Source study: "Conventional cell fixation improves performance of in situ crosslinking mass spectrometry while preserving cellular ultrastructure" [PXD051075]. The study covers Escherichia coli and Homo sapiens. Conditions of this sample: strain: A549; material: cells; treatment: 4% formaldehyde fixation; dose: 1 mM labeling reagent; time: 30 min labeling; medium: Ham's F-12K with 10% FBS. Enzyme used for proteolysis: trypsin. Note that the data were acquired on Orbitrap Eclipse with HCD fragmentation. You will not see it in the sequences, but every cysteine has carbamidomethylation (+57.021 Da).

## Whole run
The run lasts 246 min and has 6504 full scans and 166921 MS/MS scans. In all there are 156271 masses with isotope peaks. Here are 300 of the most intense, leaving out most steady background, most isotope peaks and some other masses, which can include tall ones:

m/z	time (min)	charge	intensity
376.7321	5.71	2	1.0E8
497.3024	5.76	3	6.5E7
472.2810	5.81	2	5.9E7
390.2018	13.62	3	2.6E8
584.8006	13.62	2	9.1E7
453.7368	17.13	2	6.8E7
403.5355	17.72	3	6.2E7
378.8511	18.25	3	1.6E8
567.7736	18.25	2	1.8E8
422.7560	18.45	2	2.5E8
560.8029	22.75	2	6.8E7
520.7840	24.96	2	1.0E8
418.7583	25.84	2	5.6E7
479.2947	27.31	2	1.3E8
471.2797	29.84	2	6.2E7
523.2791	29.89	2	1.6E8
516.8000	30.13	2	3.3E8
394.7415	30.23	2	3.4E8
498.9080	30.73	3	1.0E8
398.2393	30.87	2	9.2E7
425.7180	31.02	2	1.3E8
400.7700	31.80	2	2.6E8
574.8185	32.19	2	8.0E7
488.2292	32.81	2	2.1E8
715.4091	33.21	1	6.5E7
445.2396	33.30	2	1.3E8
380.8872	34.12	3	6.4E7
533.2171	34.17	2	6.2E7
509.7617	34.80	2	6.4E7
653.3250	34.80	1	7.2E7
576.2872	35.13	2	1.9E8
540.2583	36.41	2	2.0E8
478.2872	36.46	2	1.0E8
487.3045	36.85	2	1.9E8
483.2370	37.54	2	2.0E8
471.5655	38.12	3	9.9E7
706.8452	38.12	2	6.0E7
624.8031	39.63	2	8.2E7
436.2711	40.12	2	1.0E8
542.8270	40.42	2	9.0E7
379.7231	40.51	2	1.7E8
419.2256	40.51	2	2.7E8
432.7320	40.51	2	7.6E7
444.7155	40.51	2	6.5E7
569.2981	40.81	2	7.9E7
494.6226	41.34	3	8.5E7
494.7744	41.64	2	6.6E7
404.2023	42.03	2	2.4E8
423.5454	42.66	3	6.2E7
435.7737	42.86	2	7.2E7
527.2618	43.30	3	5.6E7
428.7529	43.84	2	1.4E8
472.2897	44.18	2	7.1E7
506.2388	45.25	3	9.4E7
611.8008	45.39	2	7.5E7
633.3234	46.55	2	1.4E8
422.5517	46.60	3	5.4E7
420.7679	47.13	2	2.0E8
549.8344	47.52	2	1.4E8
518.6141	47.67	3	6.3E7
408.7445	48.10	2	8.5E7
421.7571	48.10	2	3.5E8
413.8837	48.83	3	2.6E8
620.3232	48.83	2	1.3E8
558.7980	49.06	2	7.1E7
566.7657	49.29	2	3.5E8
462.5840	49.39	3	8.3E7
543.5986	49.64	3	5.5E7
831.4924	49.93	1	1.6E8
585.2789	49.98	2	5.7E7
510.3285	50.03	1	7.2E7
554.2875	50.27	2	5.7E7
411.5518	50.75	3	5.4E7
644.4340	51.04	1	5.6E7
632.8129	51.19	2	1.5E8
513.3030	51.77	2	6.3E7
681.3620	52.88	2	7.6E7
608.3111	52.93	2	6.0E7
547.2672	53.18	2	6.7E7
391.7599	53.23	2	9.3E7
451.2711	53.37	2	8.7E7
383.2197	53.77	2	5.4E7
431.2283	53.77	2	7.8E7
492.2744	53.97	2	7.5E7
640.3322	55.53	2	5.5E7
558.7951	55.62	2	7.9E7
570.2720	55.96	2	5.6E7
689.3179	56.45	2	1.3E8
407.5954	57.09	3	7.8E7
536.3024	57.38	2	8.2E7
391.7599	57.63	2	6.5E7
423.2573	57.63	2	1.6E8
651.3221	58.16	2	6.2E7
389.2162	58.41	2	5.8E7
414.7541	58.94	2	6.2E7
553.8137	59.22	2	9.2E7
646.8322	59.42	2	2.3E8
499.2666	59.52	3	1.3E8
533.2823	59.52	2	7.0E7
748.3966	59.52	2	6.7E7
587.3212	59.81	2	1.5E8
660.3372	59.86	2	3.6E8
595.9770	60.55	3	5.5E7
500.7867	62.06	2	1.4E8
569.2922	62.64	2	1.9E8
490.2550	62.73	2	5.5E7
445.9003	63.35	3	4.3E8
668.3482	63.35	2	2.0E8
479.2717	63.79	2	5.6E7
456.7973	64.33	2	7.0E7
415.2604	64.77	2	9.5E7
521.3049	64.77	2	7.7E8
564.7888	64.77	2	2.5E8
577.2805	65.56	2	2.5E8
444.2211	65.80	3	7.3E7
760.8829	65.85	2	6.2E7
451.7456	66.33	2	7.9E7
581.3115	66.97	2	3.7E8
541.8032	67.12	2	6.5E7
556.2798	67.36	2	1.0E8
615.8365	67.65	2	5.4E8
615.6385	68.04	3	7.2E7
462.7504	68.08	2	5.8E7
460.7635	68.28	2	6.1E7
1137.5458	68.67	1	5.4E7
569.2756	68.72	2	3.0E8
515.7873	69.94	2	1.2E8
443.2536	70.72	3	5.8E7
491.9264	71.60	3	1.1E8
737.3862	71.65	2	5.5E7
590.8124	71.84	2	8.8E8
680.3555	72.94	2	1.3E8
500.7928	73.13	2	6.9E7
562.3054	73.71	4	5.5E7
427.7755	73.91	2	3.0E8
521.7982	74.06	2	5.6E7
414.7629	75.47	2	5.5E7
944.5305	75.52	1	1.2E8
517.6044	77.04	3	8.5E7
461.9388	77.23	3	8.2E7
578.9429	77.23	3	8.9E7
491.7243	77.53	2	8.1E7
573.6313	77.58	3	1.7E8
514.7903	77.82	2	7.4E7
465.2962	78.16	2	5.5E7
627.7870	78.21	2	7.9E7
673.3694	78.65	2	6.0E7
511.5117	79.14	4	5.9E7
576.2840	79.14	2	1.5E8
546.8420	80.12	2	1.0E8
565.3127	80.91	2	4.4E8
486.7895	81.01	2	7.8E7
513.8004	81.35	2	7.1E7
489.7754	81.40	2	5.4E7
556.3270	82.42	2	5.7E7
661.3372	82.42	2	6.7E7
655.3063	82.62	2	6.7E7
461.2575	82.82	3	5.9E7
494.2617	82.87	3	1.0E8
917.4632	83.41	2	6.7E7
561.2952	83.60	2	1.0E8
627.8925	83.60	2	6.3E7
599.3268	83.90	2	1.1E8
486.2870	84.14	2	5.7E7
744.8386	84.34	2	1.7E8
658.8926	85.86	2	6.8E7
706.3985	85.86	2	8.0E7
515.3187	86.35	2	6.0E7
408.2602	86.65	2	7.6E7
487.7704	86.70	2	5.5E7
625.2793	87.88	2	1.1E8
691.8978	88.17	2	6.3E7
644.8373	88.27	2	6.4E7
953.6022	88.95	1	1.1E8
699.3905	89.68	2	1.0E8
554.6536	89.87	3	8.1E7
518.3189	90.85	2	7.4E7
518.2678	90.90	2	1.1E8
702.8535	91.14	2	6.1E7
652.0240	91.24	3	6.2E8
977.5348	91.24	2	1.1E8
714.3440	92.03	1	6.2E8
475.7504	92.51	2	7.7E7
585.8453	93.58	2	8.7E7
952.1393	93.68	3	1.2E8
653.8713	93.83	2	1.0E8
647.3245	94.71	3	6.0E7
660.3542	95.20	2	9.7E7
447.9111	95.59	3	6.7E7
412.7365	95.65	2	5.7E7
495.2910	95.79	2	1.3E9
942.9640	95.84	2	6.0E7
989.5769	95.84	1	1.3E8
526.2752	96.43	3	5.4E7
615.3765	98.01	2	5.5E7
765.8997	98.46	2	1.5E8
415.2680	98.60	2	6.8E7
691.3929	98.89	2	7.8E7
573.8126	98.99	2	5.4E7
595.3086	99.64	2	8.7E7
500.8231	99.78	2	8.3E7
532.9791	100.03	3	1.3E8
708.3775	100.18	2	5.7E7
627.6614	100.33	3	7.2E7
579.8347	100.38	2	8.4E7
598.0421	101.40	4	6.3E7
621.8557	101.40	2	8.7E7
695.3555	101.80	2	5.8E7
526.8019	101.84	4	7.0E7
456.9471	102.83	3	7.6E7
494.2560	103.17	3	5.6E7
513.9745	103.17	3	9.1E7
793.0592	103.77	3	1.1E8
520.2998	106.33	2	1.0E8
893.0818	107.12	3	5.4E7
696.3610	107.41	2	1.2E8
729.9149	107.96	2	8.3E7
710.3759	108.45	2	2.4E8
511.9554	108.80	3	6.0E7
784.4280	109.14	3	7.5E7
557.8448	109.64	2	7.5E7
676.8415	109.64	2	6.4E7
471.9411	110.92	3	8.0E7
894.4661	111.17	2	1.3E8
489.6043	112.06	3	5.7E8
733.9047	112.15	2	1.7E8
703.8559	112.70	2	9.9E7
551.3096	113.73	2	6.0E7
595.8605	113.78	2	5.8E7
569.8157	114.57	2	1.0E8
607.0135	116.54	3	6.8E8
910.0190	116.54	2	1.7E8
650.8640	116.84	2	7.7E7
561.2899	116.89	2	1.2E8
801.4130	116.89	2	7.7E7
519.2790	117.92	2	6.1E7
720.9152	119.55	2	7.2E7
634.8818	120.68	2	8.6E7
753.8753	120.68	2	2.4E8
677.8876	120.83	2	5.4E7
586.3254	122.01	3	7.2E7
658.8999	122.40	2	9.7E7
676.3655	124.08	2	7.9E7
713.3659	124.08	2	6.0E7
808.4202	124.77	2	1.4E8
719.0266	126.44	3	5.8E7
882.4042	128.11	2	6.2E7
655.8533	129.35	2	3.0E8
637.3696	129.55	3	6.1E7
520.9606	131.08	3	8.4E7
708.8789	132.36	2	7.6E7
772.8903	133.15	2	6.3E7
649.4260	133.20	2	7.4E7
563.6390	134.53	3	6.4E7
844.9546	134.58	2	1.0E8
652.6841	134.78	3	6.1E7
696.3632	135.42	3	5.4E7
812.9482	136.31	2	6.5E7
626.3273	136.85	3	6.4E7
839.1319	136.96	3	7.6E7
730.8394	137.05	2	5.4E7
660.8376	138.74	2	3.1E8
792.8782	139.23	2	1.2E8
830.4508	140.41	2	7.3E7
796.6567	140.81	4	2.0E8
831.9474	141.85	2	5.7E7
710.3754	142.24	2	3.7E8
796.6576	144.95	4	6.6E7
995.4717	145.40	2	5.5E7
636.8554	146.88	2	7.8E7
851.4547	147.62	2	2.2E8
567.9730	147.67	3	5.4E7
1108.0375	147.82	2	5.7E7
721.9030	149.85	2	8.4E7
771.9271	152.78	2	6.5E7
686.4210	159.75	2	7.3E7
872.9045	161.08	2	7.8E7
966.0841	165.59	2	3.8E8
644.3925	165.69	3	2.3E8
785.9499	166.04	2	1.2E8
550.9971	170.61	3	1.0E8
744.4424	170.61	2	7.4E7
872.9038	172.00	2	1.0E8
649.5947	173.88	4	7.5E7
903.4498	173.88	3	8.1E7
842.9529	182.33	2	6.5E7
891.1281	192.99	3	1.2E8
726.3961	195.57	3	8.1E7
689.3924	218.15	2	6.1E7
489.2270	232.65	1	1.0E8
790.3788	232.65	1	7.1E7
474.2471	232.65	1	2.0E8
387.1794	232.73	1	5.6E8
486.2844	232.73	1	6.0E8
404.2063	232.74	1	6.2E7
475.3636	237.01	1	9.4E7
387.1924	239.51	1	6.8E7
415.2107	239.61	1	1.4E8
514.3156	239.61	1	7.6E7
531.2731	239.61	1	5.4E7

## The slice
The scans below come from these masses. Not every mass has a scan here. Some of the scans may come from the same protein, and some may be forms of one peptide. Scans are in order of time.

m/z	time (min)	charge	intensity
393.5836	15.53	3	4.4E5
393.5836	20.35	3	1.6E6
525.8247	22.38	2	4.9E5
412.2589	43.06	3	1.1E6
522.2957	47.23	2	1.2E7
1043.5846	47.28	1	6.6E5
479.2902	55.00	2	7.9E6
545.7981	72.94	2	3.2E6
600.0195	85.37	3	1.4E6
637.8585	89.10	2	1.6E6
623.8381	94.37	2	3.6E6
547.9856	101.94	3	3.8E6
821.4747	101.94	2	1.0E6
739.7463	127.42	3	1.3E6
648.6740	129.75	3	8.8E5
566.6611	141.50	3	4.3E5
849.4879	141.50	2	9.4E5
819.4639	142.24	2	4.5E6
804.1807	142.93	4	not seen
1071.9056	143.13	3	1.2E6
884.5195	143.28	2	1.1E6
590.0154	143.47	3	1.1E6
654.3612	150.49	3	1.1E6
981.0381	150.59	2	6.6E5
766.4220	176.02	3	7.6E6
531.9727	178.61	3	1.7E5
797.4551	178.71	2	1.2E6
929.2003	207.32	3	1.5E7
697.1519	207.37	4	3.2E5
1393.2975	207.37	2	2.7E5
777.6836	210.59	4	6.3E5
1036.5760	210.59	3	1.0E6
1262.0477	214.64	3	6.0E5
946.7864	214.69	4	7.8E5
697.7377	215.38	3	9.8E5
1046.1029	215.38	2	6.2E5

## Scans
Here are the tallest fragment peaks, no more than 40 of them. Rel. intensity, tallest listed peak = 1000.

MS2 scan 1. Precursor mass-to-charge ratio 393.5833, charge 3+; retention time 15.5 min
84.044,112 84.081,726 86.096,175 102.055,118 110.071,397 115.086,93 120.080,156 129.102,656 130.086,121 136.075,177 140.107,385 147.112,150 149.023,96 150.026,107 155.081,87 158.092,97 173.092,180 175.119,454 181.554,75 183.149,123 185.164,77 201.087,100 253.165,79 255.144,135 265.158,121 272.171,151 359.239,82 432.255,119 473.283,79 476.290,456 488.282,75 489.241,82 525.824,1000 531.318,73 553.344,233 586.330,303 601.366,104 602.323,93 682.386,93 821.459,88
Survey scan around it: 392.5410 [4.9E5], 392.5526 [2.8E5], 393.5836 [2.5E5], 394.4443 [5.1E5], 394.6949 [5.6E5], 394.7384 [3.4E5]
Assignment: KVIREPK(prop)PR [fairly confident, 85%]
Explained peaks: {"y(1)": 175.119, "y(2)": 272.171, "y(4)": 553.344, "y(5)": 682.386, "y(7)++": 476.290, "y(8)++": 525.824, "y(1)-NH3": 158.092, "y(2)-NH3": 255.144, "y(6)-NH3": 821.459, "immonium E-H2O": 84.044, "immonium K-NH3": 84.081, "immonium L/I": 86.096, "immonium E": 102.055}

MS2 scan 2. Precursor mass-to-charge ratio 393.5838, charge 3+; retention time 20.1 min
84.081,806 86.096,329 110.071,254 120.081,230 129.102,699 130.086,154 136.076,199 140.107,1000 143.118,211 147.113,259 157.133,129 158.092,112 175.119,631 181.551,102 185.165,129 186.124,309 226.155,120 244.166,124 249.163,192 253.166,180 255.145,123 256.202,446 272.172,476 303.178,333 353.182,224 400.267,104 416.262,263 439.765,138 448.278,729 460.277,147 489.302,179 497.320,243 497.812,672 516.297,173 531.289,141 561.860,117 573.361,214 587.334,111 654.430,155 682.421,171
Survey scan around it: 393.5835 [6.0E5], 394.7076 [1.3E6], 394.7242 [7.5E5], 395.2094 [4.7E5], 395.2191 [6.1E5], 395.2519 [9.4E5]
Assignment: K(prop)VIREPKPR [leaning, 70%]; else (prop)-KVIREPKPR [doubtful, 15%]
Too few site-determining ions to place the modification firmly.
Explained peaks, taking the likeliest candidate: {"y(1)": 175.119, "y(2)": 272.172, "y(3)": 400.267, "y(4)": 497.320, "y(4)++": 249.163, "y(7)++": 448.278, "y(8)++": 497.812, "b(5)": 682.421, "y(1)-NH3": 158.092, "y(2)-NH3": 255.145, "y(7)-NH3++": 439.765, "y(8)-NH3++": 489.302, "a(1)": 157.133, "a(2)": 256.202, "a(5)": 654.430, "internal-PK": 226.155, "immonium K-NH3": 84.081, "immonium L/I": 86.096}

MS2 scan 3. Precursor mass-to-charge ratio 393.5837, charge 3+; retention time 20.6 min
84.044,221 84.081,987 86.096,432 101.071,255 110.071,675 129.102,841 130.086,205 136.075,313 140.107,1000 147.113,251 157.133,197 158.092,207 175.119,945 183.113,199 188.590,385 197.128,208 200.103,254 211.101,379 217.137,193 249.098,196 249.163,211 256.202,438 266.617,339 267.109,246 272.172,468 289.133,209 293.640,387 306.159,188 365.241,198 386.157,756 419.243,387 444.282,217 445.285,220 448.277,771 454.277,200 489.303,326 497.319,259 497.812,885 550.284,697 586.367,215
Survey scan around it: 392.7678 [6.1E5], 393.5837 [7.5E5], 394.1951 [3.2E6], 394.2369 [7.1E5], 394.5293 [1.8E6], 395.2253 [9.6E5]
Assignment: K(prop)VIREPKPR [leaning, 80%]; else (prop)-KVIREPKPR [doubtful, 10%]
Too few site-determining ions to place the modification firmly.
Explained peaks, taking the likeliest candidate: {"y(1)": 175.119, "y(2)": 272.172, "y(4)": 497.319, "y(4)++": 249.163, "y(7)++": 448.277, "y(8)++": 497.812, "y(1)-NH3": 158.092, "y(8)-NH3++": 489.303, "b(7)-H2O++": 445.285, "a(1)": 157.133, "a(2)": 256.202, "immonium E-H2O": 84.044, "immonium K-NH3": 84.081, "immonium L/I": 86.096}

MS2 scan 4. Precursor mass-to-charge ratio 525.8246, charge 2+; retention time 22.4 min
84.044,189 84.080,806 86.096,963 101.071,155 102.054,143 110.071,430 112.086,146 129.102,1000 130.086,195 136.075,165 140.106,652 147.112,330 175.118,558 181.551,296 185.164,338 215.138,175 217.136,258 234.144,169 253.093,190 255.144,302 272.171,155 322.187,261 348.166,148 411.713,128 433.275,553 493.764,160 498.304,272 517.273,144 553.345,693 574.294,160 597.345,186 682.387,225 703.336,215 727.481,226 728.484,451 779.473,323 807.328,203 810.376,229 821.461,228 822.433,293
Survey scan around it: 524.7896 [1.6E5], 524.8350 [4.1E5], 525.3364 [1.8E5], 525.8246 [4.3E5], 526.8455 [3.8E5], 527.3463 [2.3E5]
Against scan 1, the neutral mass is about 128.09 Da lighter. Shared peaks include that scan's y(1), y(2), y(4) and y(5).
Assignment: VIREPK(prop)PR [fairly confident, 90%]
Explained peaks: {"y(1)": 175.118, "y(2)": 272.171, "y(4)": 553.345, "y(5)": 682.387, "b(4)": 498.304, "b(6)": 779.473, "y(2)-NH3": 255.144, "y(6)-NH3": 821.461, "a(2)": 185.164, "immonium E-H2O": 84.044, "immonium L/I": 86.096, "immonium E": 102.054, "immonium R-NH3": 112.086}

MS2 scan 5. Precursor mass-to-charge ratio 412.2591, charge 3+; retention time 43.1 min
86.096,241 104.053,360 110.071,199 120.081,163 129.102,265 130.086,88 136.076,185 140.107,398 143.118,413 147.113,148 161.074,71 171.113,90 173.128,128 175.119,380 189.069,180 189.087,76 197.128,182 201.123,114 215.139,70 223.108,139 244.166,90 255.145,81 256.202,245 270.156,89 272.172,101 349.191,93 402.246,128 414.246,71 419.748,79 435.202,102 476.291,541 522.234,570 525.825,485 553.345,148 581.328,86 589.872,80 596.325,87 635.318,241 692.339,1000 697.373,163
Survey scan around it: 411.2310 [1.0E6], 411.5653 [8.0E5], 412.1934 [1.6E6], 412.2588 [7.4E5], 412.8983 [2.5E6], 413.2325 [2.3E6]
Compared with scan 1, the neutral mass is about 56.03 Da heavier. Shared peaks include scan 1's y(1), y(2), y(4), y(7)++ and y(8)++.
Assignment: K(prop)VIREPK(prop)PR [fairly confident, 85%]
Explained peaks: {"y(1)": 175.119, "y(2)": 272.172, "y(4)": 553.345, "y(6)++": 419.748, "y(7)++": 476.291, "y(8)++": 525.825, "y(2)-NH3": 255.145, "a(2)": 256.202, "immonium L/I": 86.096}

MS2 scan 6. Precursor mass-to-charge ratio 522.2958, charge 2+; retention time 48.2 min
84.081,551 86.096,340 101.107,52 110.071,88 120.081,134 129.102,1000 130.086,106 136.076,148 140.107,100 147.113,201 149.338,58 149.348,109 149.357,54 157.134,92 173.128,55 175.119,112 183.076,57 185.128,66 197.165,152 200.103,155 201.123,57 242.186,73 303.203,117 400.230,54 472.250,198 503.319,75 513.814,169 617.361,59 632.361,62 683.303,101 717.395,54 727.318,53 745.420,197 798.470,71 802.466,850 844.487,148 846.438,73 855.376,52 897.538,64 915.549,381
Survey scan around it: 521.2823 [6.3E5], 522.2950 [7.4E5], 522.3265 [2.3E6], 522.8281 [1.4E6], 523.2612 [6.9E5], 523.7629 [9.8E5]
Assignment: AQVADVVVSR [fairly confident, 90%]
Explained peaks: {"y(1)": 175.119, "y(7)": 745.420, "y(8)": 844.487, "b(2)": 200.103, "b(2)-NH3": 183.076}

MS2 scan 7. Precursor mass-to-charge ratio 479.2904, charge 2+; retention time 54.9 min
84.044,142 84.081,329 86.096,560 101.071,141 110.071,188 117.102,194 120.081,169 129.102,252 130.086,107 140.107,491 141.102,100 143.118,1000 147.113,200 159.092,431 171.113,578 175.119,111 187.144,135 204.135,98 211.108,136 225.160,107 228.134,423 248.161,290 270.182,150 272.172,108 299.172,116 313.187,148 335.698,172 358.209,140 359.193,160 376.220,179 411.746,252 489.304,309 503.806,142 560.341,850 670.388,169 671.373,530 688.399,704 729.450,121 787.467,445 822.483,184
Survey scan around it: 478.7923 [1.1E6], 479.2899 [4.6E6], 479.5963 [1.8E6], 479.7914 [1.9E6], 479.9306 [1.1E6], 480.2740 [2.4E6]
Assignment: GLVQALQTK [confident, 99%]
Explained peaks: {"y(1)": 147.113, "y(2)": 248.161, "y(3)": 376.220, "y(4)": 489.304, "y(5)": 560.341, "y(6)": 688.399, "y(7)": 787.467, "b(2)": 171.113, "b(3)": 270.182, "y(1)-H2O": 129.102, "y(1)-NH3": 130.086, "y(3)-H2O": 358.209, "y(3)-NH3": 359.193, "y(6)-H2O": 670.388, "y(6)-NH3": 671.373, "y(6)-H2O++": 335.698, "a(2)": 143.118, "internal-VQ": 228.134, "internal-VQA": 299.172, "internal-QAL": 313.187, "immonium Q-NH3": 84.044, "immonium K-NH3": 84.081, "immonium L/I": 86.096, "immonium Q": 101.071}

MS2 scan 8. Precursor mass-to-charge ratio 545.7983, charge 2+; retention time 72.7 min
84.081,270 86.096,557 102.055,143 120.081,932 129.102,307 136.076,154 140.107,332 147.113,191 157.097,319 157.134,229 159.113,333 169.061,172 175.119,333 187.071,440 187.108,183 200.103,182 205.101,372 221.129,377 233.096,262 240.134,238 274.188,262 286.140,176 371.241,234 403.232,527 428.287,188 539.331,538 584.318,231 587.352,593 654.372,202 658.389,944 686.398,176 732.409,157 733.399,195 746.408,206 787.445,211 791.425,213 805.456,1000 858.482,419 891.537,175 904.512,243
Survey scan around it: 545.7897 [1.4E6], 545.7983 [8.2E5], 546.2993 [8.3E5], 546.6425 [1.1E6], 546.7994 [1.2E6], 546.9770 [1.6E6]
Assignment: EGVFAK(prop)EVR [fairly confident, 90%]
Explained peaks: {"y(1)": 175.119, "y(2)": 274.188, "y(3)": 403.232, "y(4)": 587.352, "y(5)": 658.389, "y(6)": 805.456, "b(2)": 187.071, "b(3)": 286.140, "y(6)-H2O": 787.445, "b(2)-H2O": 169.061, "a(1)": 102.055, "internal-GV-CO": 129.102, "internal-GV": 157.097, "immonium F": 120.081}

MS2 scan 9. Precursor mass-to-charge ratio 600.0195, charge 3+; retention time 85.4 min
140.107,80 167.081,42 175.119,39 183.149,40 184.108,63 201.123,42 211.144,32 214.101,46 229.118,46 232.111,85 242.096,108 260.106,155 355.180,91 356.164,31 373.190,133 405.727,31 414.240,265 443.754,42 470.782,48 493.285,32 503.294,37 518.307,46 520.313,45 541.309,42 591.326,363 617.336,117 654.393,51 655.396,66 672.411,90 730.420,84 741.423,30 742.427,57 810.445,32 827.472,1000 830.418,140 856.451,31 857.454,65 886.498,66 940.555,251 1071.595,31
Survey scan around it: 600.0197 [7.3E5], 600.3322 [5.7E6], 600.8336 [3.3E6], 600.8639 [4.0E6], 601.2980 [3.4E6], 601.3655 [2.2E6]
Assignment: RGLKPSCTIIPLMKK(prop) [doubtful, 20%]; else RGLKPSCTIIPLMK(prop)K [doubtful, 15%]
Too few site-determining ions to place the modification firmly.
Explained peaks, taking the likeliest candidate: {"y(5)": 672.411, "y(5)-NH3": 655.396}

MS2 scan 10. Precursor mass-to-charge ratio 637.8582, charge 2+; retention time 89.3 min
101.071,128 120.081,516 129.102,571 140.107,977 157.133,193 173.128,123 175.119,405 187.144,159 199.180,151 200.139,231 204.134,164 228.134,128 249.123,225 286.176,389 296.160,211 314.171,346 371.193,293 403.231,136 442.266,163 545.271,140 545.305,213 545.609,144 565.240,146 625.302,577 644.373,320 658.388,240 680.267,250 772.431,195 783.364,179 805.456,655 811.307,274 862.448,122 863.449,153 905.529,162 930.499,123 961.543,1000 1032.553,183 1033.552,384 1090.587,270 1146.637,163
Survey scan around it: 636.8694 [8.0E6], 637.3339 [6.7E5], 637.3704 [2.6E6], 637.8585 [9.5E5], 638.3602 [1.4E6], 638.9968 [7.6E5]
Against scan 8, the neutral mass is about 184.12 Da heavier. Shared peaks include that scan's y(1), y(3), y(5) and y(6). Moved by the same mass: that scan's b(2) to 371.193 (b(3) here).
Assignment: K(prop)EGVFAK(prop)EVR [leaning, 80%]; else (prop)-KEGVFAK(prop)EVR [doubtful, 10%]
Too few site-determining ions to place the modification firmly.
Explained peaks, taking the likeliest candidate: {"y(1)": 175.119, "y(3)": 403.231, "y(5)": 658.388, "y(6)": 805.456, "y(8)": 961.543, "y(9)": 1090.587, "b(2)": 314.171, "b(3)": 371.193, "b(2)-H2O": 296.160, "a(1)": 157.133, "a(2)": 286.176, "immonium F": 120.081}

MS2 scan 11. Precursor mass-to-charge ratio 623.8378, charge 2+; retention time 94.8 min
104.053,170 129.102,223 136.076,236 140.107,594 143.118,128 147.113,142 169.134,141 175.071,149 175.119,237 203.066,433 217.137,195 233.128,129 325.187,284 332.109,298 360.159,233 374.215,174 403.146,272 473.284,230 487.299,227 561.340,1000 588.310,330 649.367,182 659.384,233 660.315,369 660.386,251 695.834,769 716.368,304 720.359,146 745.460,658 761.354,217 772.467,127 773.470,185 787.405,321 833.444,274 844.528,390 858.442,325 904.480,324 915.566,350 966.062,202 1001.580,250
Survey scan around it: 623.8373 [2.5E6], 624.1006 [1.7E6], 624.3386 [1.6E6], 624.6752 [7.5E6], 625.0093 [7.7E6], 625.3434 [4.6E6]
Assignment: SDEAVK(prop)PFGLK [fairly confident, 90%]
Explained peaks: {"y(1)": 147.113, "y(5)": 561.340, "y(6)": 745.460, "y(7)": 844.528, "y(8)": 915.566, "b(2)": 203.066, "b(3)": 332.109, "b(4)": 403.146, "y(1)-H2O": 129.102, "a(2)": 175.071}

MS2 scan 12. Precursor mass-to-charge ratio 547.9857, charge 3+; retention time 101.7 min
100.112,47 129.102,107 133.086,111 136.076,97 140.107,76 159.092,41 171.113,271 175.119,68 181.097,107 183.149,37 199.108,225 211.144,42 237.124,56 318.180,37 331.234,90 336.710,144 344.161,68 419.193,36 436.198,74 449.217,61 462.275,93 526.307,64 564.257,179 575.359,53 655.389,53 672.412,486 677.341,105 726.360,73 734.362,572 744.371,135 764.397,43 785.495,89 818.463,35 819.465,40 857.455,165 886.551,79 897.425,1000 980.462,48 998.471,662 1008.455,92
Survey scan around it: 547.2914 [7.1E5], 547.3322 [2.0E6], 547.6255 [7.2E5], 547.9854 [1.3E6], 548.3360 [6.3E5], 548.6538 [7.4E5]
Assignment: GLKPSCTIIPLMK(prop)K [fairly confident, 85%]
Explained peaks: {"y(2)": 331.234, "y(3)": 462.275, "y(4)": 575.359, "y(5)": 672.412, "y(5)++": 336.710, "y(6)": 785.495, "b(2)": 171.113, "b(7)": 744.371, "b(8)": 857.455, "y(1)-H2O": 129.102, "y(5)-NH3": 655.389, "b(7)-H2O": 726.360, "internal-PLMK(prop)": 526.307}

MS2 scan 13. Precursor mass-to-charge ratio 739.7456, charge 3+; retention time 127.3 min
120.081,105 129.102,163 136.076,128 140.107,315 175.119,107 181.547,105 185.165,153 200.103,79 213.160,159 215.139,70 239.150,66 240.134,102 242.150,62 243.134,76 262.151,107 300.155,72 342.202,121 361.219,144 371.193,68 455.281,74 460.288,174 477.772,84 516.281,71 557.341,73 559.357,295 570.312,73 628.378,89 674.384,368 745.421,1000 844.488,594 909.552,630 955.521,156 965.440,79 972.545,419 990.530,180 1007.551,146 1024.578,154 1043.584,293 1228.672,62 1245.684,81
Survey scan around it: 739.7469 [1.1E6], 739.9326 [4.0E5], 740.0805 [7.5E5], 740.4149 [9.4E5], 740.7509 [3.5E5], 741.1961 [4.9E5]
Compared with scan 6, this peptide measures about 1173.64 Da heavier. Shared peaks include that scan's y(1), y(7) and y(8).
Assignment: QKLYTLQDK(prop)AQVADVVVSR [fairly confident, 90%]
Explained peaks: {"y(1)": 175.119, "y(2)": 262.151, "y(3)": 361.219, "y(4)": 460.288, "y(5)": 559.357, "y(6)": 674.384, "y(7)": 745.421, "y(8)": 844.488, "y(9)": 972.545, "y(10)": 1043.584, "b(8)": 990.530, "b(10)": 1245.684, "y(9)-NH3": 955.521, "y(9)-H2O++": 477.772, "b(2)-H2O": 239.150, "b(2)-NH3": 240.134, "b(2)-H2O++": 120.081, "b(4)-NH3": 516.281, "internal-AQ": 200.103, "internal-TL": 215.139, "internal-LQ": 242.150, "internal-DK(prop)": 300.155, "internal-DK(prop)A": 371.193, "immonium Y": 136.076}

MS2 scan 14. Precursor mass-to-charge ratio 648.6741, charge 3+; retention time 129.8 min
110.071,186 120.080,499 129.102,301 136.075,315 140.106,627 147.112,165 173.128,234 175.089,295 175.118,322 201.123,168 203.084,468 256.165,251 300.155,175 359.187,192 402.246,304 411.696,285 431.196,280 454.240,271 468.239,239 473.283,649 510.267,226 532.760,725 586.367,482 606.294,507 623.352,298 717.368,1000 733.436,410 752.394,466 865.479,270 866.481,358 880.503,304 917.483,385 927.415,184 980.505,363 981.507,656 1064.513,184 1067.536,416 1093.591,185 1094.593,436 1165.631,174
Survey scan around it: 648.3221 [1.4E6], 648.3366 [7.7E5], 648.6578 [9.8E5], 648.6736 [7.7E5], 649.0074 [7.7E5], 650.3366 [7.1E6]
Assignment: K(prop)DHRDNLEFFLAGIGR [tentative, 60%]; else (prop)-KDHRDNLEFFLAGIGR [doubtful, 15%]
Too few site-determining ions to place the modification firmly.
Explained peaks, taking the likeliest candidate: {"y(1)": 175.118, "y(4)": 402.246, "y(5)": 473.283, "y(6)": 586.367, "y(7)": 733.436, "y(8)": 880.503, "b(2)": 300.155, "b(6)++": 411.696, "b(7)++": 468.239, "b(8)": 1064.513, "b(8)++": 532.760, "b(9)++": 606.294, "immonium H": 110.071, "immonium F": 120.080}

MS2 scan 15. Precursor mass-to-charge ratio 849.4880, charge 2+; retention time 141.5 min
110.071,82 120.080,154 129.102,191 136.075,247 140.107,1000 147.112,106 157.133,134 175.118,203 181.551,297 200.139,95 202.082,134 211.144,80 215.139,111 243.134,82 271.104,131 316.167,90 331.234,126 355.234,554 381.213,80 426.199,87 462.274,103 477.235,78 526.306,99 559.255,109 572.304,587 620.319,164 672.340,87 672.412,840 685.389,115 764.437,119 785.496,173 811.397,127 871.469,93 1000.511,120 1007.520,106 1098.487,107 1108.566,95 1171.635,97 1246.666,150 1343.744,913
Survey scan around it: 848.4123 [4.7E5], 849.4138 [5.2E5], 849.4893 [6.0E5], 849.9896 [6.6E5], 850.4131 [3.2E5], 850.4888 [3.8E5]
Against scan 12, this peptide measures about 56.03 Da heavier. Shared peaks include that scan's y(2), y(3), y(5) and y(6).
Assignment: GLK(prop)PSCTIIPLMK(prop)K [fairly confident, 90%]
Explained peaks: {"y(1)": 147.112, "y(2)": 331.234, "y(3)": 462.274, "y(5)": 672.412, "y(6)": 785.496, "y(11)": 1343.744, "y(12)++": 764.437, "b(3)": 355.234, "y(1)-H2O": 129.102, "internal-PLMK(prop)": 526.306, "internal-PSCTI": 559.255, "internal-PSCTII": 672.340}

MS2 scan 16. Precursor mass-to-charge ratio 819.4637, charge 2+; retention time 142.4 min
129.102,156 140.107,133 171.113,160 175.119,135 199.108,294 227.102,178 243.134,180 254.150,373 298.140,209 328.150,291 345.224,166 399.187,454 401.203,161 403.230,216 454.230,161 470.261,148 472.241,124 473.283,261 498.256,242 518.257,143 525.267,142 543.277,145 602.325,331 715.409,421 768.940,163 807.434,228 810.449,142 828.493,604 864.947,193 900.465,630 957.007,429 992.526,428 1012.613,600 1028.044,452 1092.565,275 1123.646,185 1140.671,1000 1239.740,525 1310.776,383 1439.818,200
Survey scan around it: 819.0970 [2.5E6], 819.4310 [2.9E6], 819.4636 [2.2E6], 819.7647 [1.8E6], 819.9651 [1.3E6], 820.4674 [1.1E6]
Assignment: TPEAVQK(prop)LLEQGLR [fairly confident, 90%]
Explained peaks: {"y(1)": 175.119, "y(3)": 345.224, "y(4)": 473.283, "y(5)": 602.325, "y(6)": 715.409, "y(7)": 828.493, "y(8)": 1012.613, "y(9)": 1140.671, "y(10)": 1239.740, "y(11)": 1310.776, "y(12)": 1439.818, "y(13)++": 768.940, "b(2)": 199.108, "b(3)": 328.150, "b(4)": 399.187, "b(5)": 498.256, "y(9)-NH3": 1123.646, "a(2)": 171.113, "a(5)": 470.261, "internal-PE": 227.102, "internal-LE": 243.134, "internal-PEA": 298.140, "internal-PEAVQ": 525.267}

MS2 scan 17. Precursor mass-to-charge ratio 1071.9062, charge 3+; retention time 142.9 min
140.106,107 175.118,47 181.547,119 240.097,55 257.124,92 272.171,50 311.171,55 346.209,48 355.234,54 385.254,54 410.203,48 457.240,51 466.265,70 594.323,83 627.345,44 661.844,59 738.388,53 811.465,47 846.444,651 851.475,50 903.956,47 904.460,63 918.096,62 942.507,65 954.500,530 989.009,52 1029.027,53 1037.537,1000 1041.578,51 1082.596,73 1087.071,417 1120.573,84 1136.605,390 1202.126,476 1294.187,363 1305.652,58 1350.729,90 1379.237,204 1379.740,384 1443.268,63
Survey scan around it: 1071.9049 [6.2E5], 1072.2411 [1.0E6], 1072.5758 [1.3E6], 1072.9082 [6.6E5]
Assignment: VTQQGLK(prop)MVVPGLDGAQIPRDPSQQELPR [fairly confident, 90%]
Explained peaks: {"y(1)": 175.118, "y(2)": 272.171, "y(3)": 385.254, "y(8)": 954.500, "y(11)++": 661.844, "y(15)++": 846.444, "y(16)++": 903.956, "y(18)++": 989.009, "y(19)++": 1037.537, "y(20)++": 1087.071, "y(21)++": 1136.605, "y(22)++": 1202.126, "y(23)++": 1294.187, "y(25)++": 1379.237, "y(26)++": 1443.268, "b(4)": 457.240, "b(6)": 627.345, "b(7)": 811.465, "b(8)": 942.507, "b(9)": 1041.578, "y(11)-NH3": 1305.652, "y(19)-NH3++": 1029.027, "b(3)-H2O": 311.171, "internal-QQ": 257.124, "internal-GLK(prop)": 355.234, "y(16)++ M+1": 904.460, "y(25)++ M+1": 1379.740}

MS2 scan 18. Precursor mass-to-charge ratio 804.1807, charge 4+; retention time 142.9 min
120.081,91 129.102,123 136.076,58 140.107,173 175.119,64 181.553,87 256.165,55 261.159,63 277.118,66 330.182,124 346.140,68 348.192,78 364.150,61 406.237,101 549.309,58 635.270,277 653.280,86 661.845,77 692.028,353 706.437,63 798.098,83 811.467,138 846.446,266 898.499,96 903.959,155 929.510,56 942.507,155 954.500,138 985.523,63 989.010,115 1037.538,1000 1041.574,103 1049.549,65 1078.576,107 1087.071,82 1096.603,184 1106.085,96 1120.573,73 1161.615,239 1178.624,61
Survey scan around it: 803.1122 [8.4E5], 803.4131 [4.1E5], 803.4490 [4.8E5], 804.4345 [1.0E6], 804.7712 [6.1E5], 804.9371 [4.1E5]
Assignment: VTQQGLK(prop)MVVPGLDGAQIPRDPSQQELPR [doubtful, 35%]
Explained peaks: {"y(1)": 175.119, "y(8)": 954.500, "y(11)++": 661.845, "y(15)++": 846.446, "y(16)++": 903.959, "y(18)++": 989.010, "y(19)++": 1037.538, "y(19)+++": 692.028, "y(20)++": 1087.071, "b(7)": 811.467, "b(7)++": 406.237, "b(8)": 942.507, "b(9)": 1041.574, "internal-MVV": 330.182}

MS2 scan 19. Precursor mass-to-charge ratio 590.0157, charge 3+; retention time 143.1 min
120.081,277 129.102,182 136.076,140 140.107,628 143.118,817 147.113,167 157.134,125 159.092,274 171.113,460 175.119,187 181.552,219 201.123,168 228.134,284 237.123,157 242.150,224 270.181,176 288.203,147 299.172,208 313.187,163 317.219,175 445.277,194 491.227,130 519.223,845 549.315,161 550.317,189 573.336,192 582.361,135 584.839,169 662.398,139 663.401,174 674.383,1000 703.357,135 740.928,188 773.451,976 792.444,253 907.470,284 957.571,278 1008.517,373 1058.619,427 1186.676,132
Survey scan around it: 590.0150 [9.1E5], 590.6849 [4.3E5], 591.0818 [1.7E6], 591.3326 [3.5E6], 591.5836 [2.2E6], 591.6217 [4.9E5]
Compared with scan 7, the neutral mass is about 810.46 Da heavier. The peaks in common include that scan's b(2), b(3) and y(1). Shifted by that mass: that scan's y(2) to 1058.619 (y(9) here), y(3) to 1186.676 (y(10) here).
Assignment: GLVQALQTK(prop)VTQQGLK [fairly confident, 90%]
Explained peaks: {"y(1)": 147.113, "y(3)": 317.219, "y(4)": 445.277, "y(5)": 573.336, "y(6)": 674.383, "y(7)": 773.451, "y(8)": 957.571, "y(9)": 1058.619, "y(10)": 1186.676, "b(2)": 171.113, "b(3)": 270.181, "b(6)": 582.361, "y(1)-H2O": 129.102, "y(10)-H2O++": 584.839, "y(13)-H2O++": 740.928, "a(2)": 143.118, "internal-VT": 201.123, "internal-VQ": 228.134, "internal-LQ": 242.150, "internal-VQA": 299.172, "internal-QAL": 313.187}

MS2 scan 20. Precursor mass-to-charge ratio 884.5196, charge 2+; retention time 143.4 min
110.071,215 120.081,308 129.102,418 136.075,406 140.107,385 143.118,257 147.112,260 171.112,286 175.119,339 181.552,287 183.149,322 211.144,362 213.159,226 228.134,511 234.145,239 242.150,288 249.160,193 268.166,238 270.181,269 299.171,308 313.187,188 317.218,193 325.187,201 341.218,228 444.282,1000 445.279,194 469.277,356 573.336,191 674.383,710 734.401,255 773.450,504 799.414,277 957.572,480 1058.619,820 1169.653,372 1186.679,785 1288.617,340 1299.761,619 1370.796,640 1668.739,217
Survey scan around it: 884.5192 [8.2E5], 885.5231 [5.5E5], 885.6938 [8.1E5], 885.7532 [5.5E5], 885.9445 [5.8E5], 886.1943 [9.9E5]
The same neutral mass as scan 19, at another charge and at about the same time. The peaks in common include scan 19's y(3), y(4), y(5), y(6), y(7), y(8), y(9) and y(10).
Assignment: GLVQALQTK(prop)VTQQGLK [fairly confident, 90%]
Explained peaks: {"y(1)": 147.112, "y(3)": 317.218, "y(4)": 445.279, "y(5)": 573.336, "y(6)": 674.383, "y(7)": 773.450, "y(8)": 957.572, "y(9)": 1058.619, "y(10)": 1186.679, "y(11)": 1299.761, "y(12)": 1370.796, "b(2)": 171.112, "b(3)": 270.181, "b(5)": 469.277, "y(1)-H2O": 129.102, "y(10)-NH3": 1169.653, "a(2)": 143.118, "internal-LV": 213.159, "internal-VQ": 228.134, "internal-LQ": 242.150, "internal-VQA": 299.171, "internal-QAL": 313.187, "internal-LVQ": 341.218}

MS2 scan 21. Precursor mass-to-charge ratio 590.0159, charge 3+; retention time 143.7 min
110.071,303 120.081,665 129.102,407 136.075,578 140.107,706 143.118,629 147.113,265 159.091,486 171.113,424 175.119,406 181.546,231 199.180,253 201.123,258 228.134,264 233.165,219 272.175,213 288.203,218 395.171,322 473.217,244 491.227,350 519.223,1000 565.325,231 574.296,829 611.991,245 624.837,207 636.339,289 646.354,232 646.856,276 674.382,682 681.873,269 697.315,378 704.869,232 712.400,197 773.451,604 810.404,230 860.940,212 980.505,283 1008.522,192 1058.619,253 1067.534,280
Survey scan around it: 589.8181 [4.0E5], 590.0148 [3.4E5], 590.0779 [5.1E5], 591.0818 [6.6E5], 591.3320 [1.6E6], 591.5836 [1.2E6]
Assignment: GLVQALQTK(prop)VTQQGLK [tentative, 40%]
Explained peaks: {"y(1)": 147.113, "y(6)": 674.382, "y(7)": 773.451, "y(9)": 1058.619, "b(2)": 171.113, "y(1)-H2O": 129.102, "a(2)": 143.118}

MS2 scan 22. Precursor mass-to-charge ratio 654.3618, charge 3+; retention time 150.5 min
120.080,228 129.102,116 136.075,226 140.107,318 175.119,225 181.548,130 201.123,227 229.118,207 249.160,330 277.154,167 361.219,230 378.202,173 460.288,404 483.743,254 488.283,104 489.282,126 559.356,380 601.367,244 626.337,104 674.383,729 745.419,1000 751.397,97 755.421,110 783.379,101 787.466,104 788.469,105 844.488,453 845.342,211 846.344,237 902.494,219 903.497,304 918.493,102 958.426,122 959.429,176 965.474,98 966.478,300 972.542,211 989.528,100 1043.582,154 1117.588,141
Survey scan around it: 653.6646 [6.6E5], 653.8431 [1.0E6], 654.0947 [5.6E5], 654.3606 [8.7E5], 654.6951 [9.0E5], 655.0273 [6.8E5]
Relative to scan 13, this peptide measures about 256.15 Da lighter. The peaks in common include that scan's y(3), y(4), y(5), y(6), y(7), y(8), y(9) and y(10). Shifted by that mass: that scan's b(10) to 989.528 (b(8) here).
Assignment: LYTLQDK(prop)AQVADVVVSR [fairly confident, 90%]
Explained peaks: {"y(1)": 175.119, "y(3)": 361.219, "y(4)": 460.288, "y(5)": 559.356, "y(6)": 674.383, "y(7)": 745.419, "y(8)": 844.488, "y(9)": 972.542, "y(10)": 1043.582, "b(2)": 277.154, "b(3)": 378.202, "b(7)": 918.493, "b(8)": 989.528, "b(9)": 1117.588, "b(13)++": 751.397, "a(2)": 249.160, "immonium Y": 136.075}

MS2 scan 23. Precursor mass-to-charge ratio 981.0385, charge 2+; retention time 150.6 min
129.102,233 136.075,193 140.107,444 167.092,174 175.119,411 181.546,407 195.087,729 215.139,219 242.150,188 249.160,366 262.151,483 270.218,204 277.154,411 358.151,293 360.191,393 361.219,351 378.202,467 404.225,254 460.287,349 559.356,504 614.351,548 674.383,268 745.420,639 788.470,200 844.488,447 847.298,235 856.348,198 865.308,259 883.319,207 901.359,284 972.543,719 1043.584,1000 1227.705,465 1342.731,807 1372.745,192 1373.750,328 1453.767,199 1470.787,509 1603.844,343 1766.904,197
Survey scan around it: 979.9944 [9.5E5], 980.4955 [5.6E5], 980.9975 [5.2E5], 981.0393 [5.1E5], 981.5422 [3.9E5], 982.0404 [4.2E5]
The same neutral mass as scan 22, at another charge and at about the same time. Recurring here: scan 22's y(3), y(4), y(5), y(6), y(7), y(8), y(9) and y(10).
Assignment: LYTLQDK(prop)AQVADVVVSR [fairly confident, 90%]
Explained peaks: {"y(1)": 175.119, "y(2)": 262.151, "y(3)": 361.219, "y(4)": 460.287, "y(5)": 559.356, "y(6)": 674.383, "y(7)": 745.420, "y(8)": 844.488, "y(9)": 972.543, "y(10)": 1043.584, "y(11)": 1227.705, "y(11)++": 614.351, "y(12)": 1342.731, "y(13)": 1470.787, "b(2)": 277.154, "b(3)": 378.202, "y(13)-NH3": 1453.767, "b(3)-H2O": 360.191, "a(2)": 249.160, "internal-TL": 215.139, "internal-LQ": 242.150, "immonium Y": 136.075}

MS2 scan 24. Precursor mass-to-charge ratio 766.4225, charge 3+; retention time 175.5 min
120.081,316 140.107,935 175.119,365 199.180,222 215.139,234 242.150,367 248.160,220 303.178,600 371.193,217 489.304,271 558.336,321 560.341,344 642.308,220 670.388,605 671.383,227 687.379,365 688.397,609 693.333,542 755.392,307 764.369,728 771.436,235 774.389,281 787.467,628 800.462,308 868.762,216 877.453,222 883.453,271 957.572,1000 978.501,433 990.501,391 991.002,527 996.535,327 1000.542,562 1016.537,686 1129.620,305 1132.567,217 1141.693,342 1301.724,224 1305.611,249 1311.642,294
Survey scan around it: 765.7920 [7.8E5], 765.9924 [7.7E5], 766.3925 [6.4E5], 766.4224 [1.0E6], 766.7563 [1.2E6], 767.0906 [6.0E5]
Against scan 7, this peptide measures about 1339.68 Da heavier. Shared peaks include that scan's y(2), y(4), y(5), y(6) and y(7).
Assignment: AALQEELQLCK(prop)GLVQALQTK [fairly confident, 90%]
Explained peaks: {"y(2)": 248.160, "y(4)": 489.304, "y(5)": 560.341, "y(6)": 688.397, "y(7)": 787.467, "y(9)": 957.572, "y(10)": 1141.693, "y(11)": 1301.724, "b(6)": 642.308, "b(7)": 755.392, "b(8)": 883.453, "b(9)": 996.535, "y(6)-H2O": 670.388, "internal-LQE": 371.193}

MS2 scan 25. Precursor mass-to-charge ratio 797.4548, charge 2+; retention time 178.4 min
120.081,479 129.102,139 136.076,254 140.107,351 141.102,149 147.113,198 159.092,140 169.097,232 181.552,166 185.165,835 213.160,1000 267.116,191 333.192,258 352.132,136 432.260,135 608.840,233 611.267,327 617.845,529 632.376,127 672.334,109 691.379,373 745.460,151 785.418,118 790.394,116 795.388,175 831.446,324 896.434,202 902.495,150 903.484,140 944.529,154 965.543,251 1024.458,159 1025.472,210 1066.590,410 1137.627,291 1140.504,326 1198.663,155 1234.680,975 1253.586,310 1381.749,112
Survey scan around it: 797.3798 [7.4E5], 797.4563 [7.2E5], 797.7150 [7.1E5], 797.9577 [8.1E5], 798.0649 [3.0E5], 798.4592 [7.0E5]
Assignment: VLFPATGYLSIVWK [confident, 99%]
Explained peaks: {"y(1)": 147.113, "y(2)": 333.192, "y(3)": 432.260, "y(5)": 632.376, "y(6)": 745.460, "y(8)": 965.543, "y(9)": 1066.590, "y(10)": 1137.627, "y(11)": 1234.680, "y(11)++": 617.845, "y(12)": 1381.749, "y(12)++": 691.379, "b(2)": 213.160, "y(1)-H2O": 129.102, "y(11)-H2O++": 608.840, "b(8)-H2O": 831.446, "b(9)-H2O": 944.529, "a(2)": 185.165, "internal-PA-CO": 141.102, "internal-PA": 169.097, "immonium F": 120.081, "immonium Y": 136.076, "immonium W": 159.092}

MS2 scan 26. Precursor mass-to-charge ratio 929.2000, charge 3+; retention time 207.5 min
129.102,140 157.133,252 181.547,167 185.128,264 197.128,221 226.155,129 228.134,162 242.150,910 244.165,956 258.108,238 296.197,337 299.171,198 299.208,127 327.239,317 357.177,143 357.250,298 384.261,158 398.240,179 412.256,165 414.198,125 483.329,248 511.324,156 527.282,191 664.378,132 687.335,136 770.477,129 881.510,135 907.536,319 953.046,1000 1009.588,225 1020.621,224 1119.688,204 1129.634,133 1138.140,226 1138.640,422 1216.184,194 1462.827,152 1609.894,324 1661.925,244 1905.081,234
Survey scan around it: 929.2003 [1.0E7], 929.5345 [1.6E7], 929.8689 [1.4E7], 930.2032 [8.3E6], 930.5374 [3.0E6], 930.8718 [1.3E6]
Assignment: ALGLGVEQLPVVFEDVVLHQATILPK [confident, 99%]
Explained peaks: {"y(2)": 244.165, "y(3)": 357.250, "y(7)": 770.477, "y(8)": 907.536, "y(9)": 1020.621, "y(10)": 1119.688, "y(13)": 1462.827, "y(14)": 1609.894, "y(17)": 1905.081, "y(17)++": 953.046, "y(18)++": 1009.588, "y(20)++": 1138.140, "y(22)++": 1216.184, "b(2)": 185.128, "b(3)": 242.150, "b(5)": 412.256, "b(6)": 511.324, "b(9)": 881.510, "y(1)-H2O": 129.102, "y(2)-H2O": 226.155, "y(20)-NH3++": 1129.634, "a(2)": 157.133, "a(5)": 384.261, "a(6)": 483.329, "internal-PV": 197.128, "internal-GLG": 228.134, "internal-EQ": 258.108, "internal-PVV": 296.197, "internal-VEQ": 357.177, "internal-GVEQ": 414.198, "internal-PVVFED": 687.335, "y(20)++ M+1": 1138.640}

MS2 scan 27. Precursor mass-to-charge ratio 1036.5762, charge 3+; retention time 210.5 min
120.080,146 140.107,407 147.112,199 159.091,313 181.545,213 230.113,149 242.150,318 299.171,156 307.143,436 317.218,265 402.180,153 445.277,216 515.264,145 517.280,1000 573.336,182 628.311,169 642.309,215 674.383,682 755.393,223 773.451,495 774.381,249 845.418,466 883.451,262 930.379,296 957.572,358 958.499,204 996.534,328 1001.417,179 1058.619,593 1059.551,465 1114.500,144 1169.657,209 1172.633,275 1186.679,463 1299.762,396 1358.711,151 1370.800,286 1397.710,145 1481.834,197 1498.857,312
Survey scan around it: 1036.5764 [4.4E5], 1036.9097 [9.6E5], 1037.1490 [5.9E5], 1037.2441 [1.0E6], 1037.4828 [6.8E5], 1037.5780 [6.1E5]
Against scan 24, this peptide measures about 810.46 Da heavier. Shared peaks include scan 24's b(6), b(7), b(8) and b(9). Shifted by that mass: that scan's y(2) to 1058.619 (y(9) here), y(4) to 1299.762 (y(11) here), y(5) to 1370.800 (y(12) here), y(6) to 1498.857 (y(13) here).
Assignment: AALQEELQLCK(prop)GLVQALQTK(prop)VTQQGLK [fairly confident, 90%]
Explained peaks: {"y(1)": 147.112, "y(3)": 317.218, "y(4)": 445.277, "y(5)": 573.336, "y(6)": 674.383, "y(7)": 773.451, "y(8)": 957.572, "y(9)": 1058.619, "y(10)": 1186.679, "y(11)": 1299.762, "y(12)": 1370.800, "y(13)": 1498.857, "b(6)": 642.309, "b(7)": 755.393, "b(8)": 883.451, "b(9)": 996.534, "b(12)": 1397.710, "y(10)-NH3": 1169.657, "y(13)-NH3": 1481.834, "internal-QT": 230.113, "internal-LQ": 242.150, "internal-VQA": 299.171, "internal-QLC": 402.180, "internal-LQLC": 515.264}

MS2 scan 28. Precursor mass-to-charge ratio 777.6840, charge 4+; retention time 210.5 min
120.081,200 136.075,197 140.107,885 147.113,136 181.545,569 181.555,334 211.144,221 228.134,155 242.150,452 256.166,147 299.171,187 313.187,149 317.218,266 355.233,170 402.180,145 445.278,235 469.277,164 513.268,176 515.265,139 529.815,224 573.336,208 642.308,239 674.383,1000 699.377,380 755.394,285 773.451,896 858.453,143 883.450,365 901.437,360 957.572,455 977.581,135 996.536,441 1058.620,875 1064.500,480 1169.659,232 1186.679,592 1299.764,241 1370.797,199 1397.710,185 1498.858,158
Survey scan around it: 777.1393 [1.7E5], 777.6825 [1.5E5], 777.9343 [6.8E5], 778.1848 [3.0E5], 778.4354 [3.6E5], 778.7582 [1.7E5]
The same neutral mass as scan 27, at another charge and at about the same time. Shared peaks include that scan's y(6), y(7), y(8), y(9), y(10), y(11), y(12) and y(13).
Assignment: AALQEELQLCK(prop)GLVQALQTK(prop)VTQQGLK [fairly confident, 90%]
Explained peaks: {"y(1)": 147.113, "y(3)": 317.218, "y(4)": 445.278, "y(5)": 573.336, "y(6)": 674.383, "y(7)": 773.451, "y(8)": 957.572, "y(9)": 1058.620, "y(9)++": 529.815, "y(10)": 1186.679, "y(11)": 1299.764, "y(12)": 1370.797, "y(13)": 1498.858, "b(3)": 256.166, "b(5)": 513.268, "b(6)": 642.308, "b(7)": 755.394, "b(8)": 883.450, "b(9)": 996.536, "b(12)": 1397.710, "y(10)-NH3": 1169.659, "internal-VQ": 228.134, "internal-LQ": 242.150, "internal-VQA": 299.171, "internal-ALQ": 313.187, "internal-LQL": 355.233, "internal-QLC": 402.180, "internal-LQLC": 515.265}

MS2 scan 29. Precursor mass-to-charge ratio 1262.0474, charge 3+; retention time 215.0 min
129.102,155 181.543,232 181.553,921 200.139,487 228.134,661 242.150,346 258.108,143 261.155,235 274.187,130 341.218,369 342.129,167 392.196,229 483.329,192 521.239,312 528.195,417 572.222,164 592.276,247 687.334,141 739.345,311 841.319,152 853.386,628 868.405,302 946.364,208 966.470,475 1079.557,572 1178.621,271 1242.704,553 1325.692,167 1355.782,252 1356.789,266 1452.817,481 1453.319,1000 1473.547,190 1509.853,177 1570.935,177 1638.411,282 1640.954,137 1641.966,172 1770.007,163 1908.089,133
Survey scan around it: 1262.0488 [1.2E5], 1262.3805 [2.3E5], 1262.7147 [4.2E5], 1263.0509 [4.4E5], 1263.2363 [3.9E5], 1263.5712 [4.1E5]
Assignment: ALGLGVEQLPVVFEDVVLHQATILPK(prop)TGTVSLEVR [doubtful, 35%]
Explained peaks: {"y(2)": 274.187, "y(11)": 1242.704, "y(12)": 1355.782, "y(15)": 1640.954, "b(3)": 242.150, "b(14)": 1452.817, "y(12) M+1": 1356.789, "y(15) M+1": 1641.966}

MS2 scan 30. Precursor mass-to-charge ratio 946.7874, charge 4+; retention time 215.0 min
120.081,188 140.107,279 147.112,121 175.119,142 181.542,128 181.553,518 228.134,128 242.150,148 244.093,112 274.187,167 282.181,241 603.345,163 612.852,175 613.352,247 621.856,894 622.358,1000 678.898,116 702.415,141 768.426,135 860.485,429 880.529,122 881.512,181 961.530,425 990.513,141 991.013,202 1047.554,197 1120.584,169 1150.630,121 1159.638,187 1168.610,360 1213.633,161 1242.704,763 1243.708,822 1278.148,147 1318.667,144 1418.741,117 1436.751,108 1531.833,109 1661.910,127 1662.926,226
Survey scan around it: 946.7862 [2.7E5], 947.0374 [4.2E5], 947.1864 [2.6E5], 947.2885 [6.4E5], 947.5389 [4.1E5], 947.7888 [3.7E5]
Assignment: ALGLGVEQLPVVFEDVVLHQATILPK(prop)TGTVSLEVR [tentative, 40%]
Explained peaks: {"y(1)": 175.119, "y(2)": 274.187, "y(5)": 603.345, "y(6)": 702.415, "y(8)": 860.485, "y(9)": 961.530, "y(11)": 1242.704, "y(11)++": 621.856, "b(3)": 242.150, "b(8)": 768.426, "b(9)": 881.512, "y(11)-H2O++": 612.852, "b(7)-H2O": 622.358, "internal-GLG": 228.134, "internal-PK(prop)": 282.181, "immonium F": 120.081, "y(11)-H2O++ M+1": 613.352, "y(11) M+1": 1243.708}

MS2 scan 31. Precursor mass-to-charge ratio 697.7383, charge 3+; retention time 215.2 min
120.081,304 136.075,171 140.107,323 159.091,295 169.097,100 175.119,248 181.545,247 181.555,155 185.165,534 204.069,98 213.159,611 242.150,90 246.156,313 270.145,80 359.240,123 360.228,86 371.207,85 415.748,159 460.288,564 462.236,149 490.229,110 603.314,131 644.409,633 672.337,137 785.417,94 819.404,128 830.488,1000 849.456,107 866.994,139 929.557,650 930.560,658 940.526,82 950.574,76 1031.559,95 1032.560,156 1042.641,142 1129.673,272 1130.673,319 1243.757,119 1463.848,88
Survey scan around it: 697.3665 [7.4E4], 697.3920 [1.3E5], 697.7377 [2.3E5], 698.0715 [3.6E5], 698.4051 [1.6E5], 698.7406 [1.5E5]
Compared with scan 25, the neutral mass is about 497.30 Da heavier. Shared peaks include that scan's b(2). Shifted by that mass: that scan's y(1) to 644.409 (y(5) here), y(2) to 830.488 (y(6) here), y(3) to 929.557 (y(7) here), y(5) to 1129.673 (y(9) here).
Assignment: VLFPATGYLSIVWK(prop)TLAR [fairly confident, 90%]
Explained peaks: {"y(1)": 175.119, "y(2)": 246.156, "y(3)": 359.240, "y(4)": 460.288, "y(5)": 644.409, "y(6)": 830.488, "y(6)++": 415.748, "y(7)": 929.557, "y(8)": 1042.641, "y(9)": 1129.673, "b(2)": 213.159, "b(3)": 360.228, "b(8)": 849.456, "b(15)++": 866.994, "b(10)-H2O": 1031.559, "a(2)": 185.165, "internal-PA": 169.097, "internal-PAT": 270.145, "internal-WK(prop)": 371.207, "internal-PATGY": 490.229, "internal-PATGYL": 603.314, "immonium F": 120.081, "immonium Y": 136.075, "immonium W": 159.091, "y(7) M+1": 930.560, "y(9) M+1": 1130.673}

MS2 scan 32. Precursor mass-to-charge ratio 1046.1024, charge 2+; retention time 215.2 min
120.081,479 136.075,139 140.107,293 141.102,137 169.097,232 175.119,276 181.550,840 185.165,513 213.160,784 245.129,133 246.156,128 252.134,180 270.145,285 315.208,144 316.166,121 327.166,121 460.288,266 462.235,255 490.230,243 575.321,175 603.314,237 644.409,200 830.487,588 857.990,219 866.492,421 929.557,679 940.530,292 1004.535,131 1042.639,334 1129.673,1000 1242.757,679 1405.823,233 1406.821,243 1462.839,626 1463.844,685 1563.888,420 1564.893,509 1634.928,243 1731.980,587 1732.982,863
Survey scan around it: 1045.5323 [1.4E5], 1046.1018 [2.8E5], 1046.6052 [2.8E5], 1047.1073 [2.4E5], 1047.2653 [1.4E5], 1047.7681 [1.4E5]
Same neutral mass as scan 31, in a different charge state and at about the same time. Shared peaks include that scan's y(1), y(2), y(4), y(5), y(6), y(7), y(8) and y(9).
Assignment: VLFPATGYLSIVWK(prop)TLAR [fairly confident, 90%]
Explained peaks: {"y(1)": 175.119, "y(2)": 246.156, "y(4)": 460.288, "y(5)": 644.409, "y(6)": 830.487, "y(7)": 929.557, "y(8)": 1042.639, "y(9)": 1129.673, "y(10)": 1242.757, "y(11)": 1405.823, "y(12)": 1462.839, "y(13)": 1563.888, "y(14)": 1634.928, "y(15)": 1731.980, "y(15)++": 866.492, "b(2)": 213.160, "b(15)": 1732.982, "b(15)-H2O++": 857.990, "a(2)": 185.165, "internal-PA-CO": 141.102, "internal-PA": 169.097, "internal-FP": 245.129, "internal-PAT-H2O": 252.134, "internal-PAT": 270.145, "internal-FPA": 316.166, "internal-PATG": 327.166, "internal-PATGY": 490.230, "internal-PATGYL": 603.314, "immonium F": 120.081, "immonium Y": 136.075, "y(11) M+1": 1406.821, "y(12) M+1": 1463.844, "y(13) M+1": 1564.893}

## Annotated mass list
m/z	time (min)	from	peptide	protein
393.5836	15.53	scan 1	KVIREPK(prop)PR	FASN
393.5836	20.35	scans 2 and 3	K(prop)VIREPKPR (site uncertain)	FASN
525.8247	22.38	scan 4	VIREPK(prop)PR	FASN
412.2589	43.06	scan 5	K(prop)VIREPK(prop)PR	FASN
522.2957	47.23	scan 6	AQVADVVVSR	FASN
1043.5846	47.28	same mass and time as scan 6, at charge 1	AQVADVVVSR	FASN
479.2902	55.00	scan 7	GLVQALQTK	FASN
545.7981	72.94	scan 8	EGVFAK(prop)EVR	FASN
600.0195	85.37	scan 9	RGLKPSCTIIPLMKK(prop) (only a guess)	FASN, if the peptide is right
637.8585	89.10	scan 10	K(prop)EGVFAK(prop)EVR (site uncertain)	FASN
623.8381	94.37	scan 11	SDEAVK(prop)PFGLK	FASN
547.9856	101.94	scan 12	GLKPSCTIIPLMK(prop)K	FASN
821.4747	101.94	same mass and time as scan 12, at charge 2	GLKPSCTIIPLMK(prop)K	FASN
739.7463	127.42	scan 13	QKLYTLQDK(prop)AQVADVVVSR	FASN
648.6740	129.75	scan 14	K(prop)DHRDNLEFFLAGIGR (uncertain)	FASN, if the peptide is right
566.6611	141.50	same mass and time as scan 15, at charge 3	GLK(prop)PSCTIIPLMK(prop)K	FASN
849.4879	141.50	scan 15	GLK(prop)PSCTIIPLMK(prop)K	FASN
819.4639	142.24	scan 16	TPEAVQK(prop)LLEQGLR	FASN
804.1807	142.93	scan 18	VTQQGLK(prop)MVVPGLDGAQIPRDPSQQELPR (only a guess)	FASN, if the peptide is right
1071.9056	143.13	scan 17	VTQQGLK(prop)MVVPGLDGAQIPRDPSQQELPR	FASN
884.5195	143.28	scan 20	GLVQALQTK(prop)VTQQGLK	FASN
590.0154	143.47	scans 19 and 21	GLVQALQTK(prop)VTQQGLK	FASN
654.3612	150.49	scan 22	LYTLQDK(prop)AQVADVVVSR	FASN
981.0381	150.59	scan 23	LYTLQDK(prop)AQVADVVVSR	FASN
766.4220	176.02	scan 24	AALQEELQLCK(prop)GLVQALQTK	FASN
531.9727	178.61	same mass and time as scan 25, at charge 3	VLFPATGYLSIVWK	FASN
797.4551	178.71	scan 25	VLFPATGYLSIVWK	FASN
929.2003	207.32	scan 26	ALGLGVEQLPVVFEDVVLHQATILPK	FASN
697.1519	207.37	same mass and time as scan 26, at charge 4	ALGLGVEQLPVVFEDVVLHQATILPK	FASN
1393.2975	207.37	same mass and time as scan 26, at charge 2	ALGLGVEQLPVVFEDVVLHQATILPK	FASN
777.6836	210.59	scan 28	AALQEELQLCK(prop)GLVQALQTK(prop)VTQQGLK	FASN
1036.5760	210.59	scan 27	AALQEELQLCK(prop)GLVQALQTK(prop)VTQQGLK	FASN
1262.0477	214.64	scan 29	ALGLGVEQLPVVFEDVVLHQATILPK(prop)TGTVSLEVR (only a guess)	FASN, if the peptide is right
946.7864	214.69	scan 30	ALGLGVEQLPVVFEDVVLHQATILPK(prop)TGTVSLEVR (only a guess)	FASN, if the peptide is right
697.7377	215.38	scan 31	VLFPATGYLSIVWK(prop)TLAR	FASN
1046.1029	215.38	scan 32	VLFPATGYLSIVWK(prop)TLAR	FASN

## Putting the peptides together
- Scans 1, 2, 3, 4, 5, 6, 7, 8, 10, 11, 12, 13, 15, 16, 17, 19, 20, 22, 23, 24, 25, 26, 27, 28, 31 and 32: 18 peptides of Fatty acid synthase (FASN, P49327). These scans cover residues 430-443, 523-533, 667-676, 700-708, 774-787, 884-927, 1064-1082 and 1132-1180 of its 2511 residues. Scans 9, 14, 18, 21, 29 and 30 may belong here too.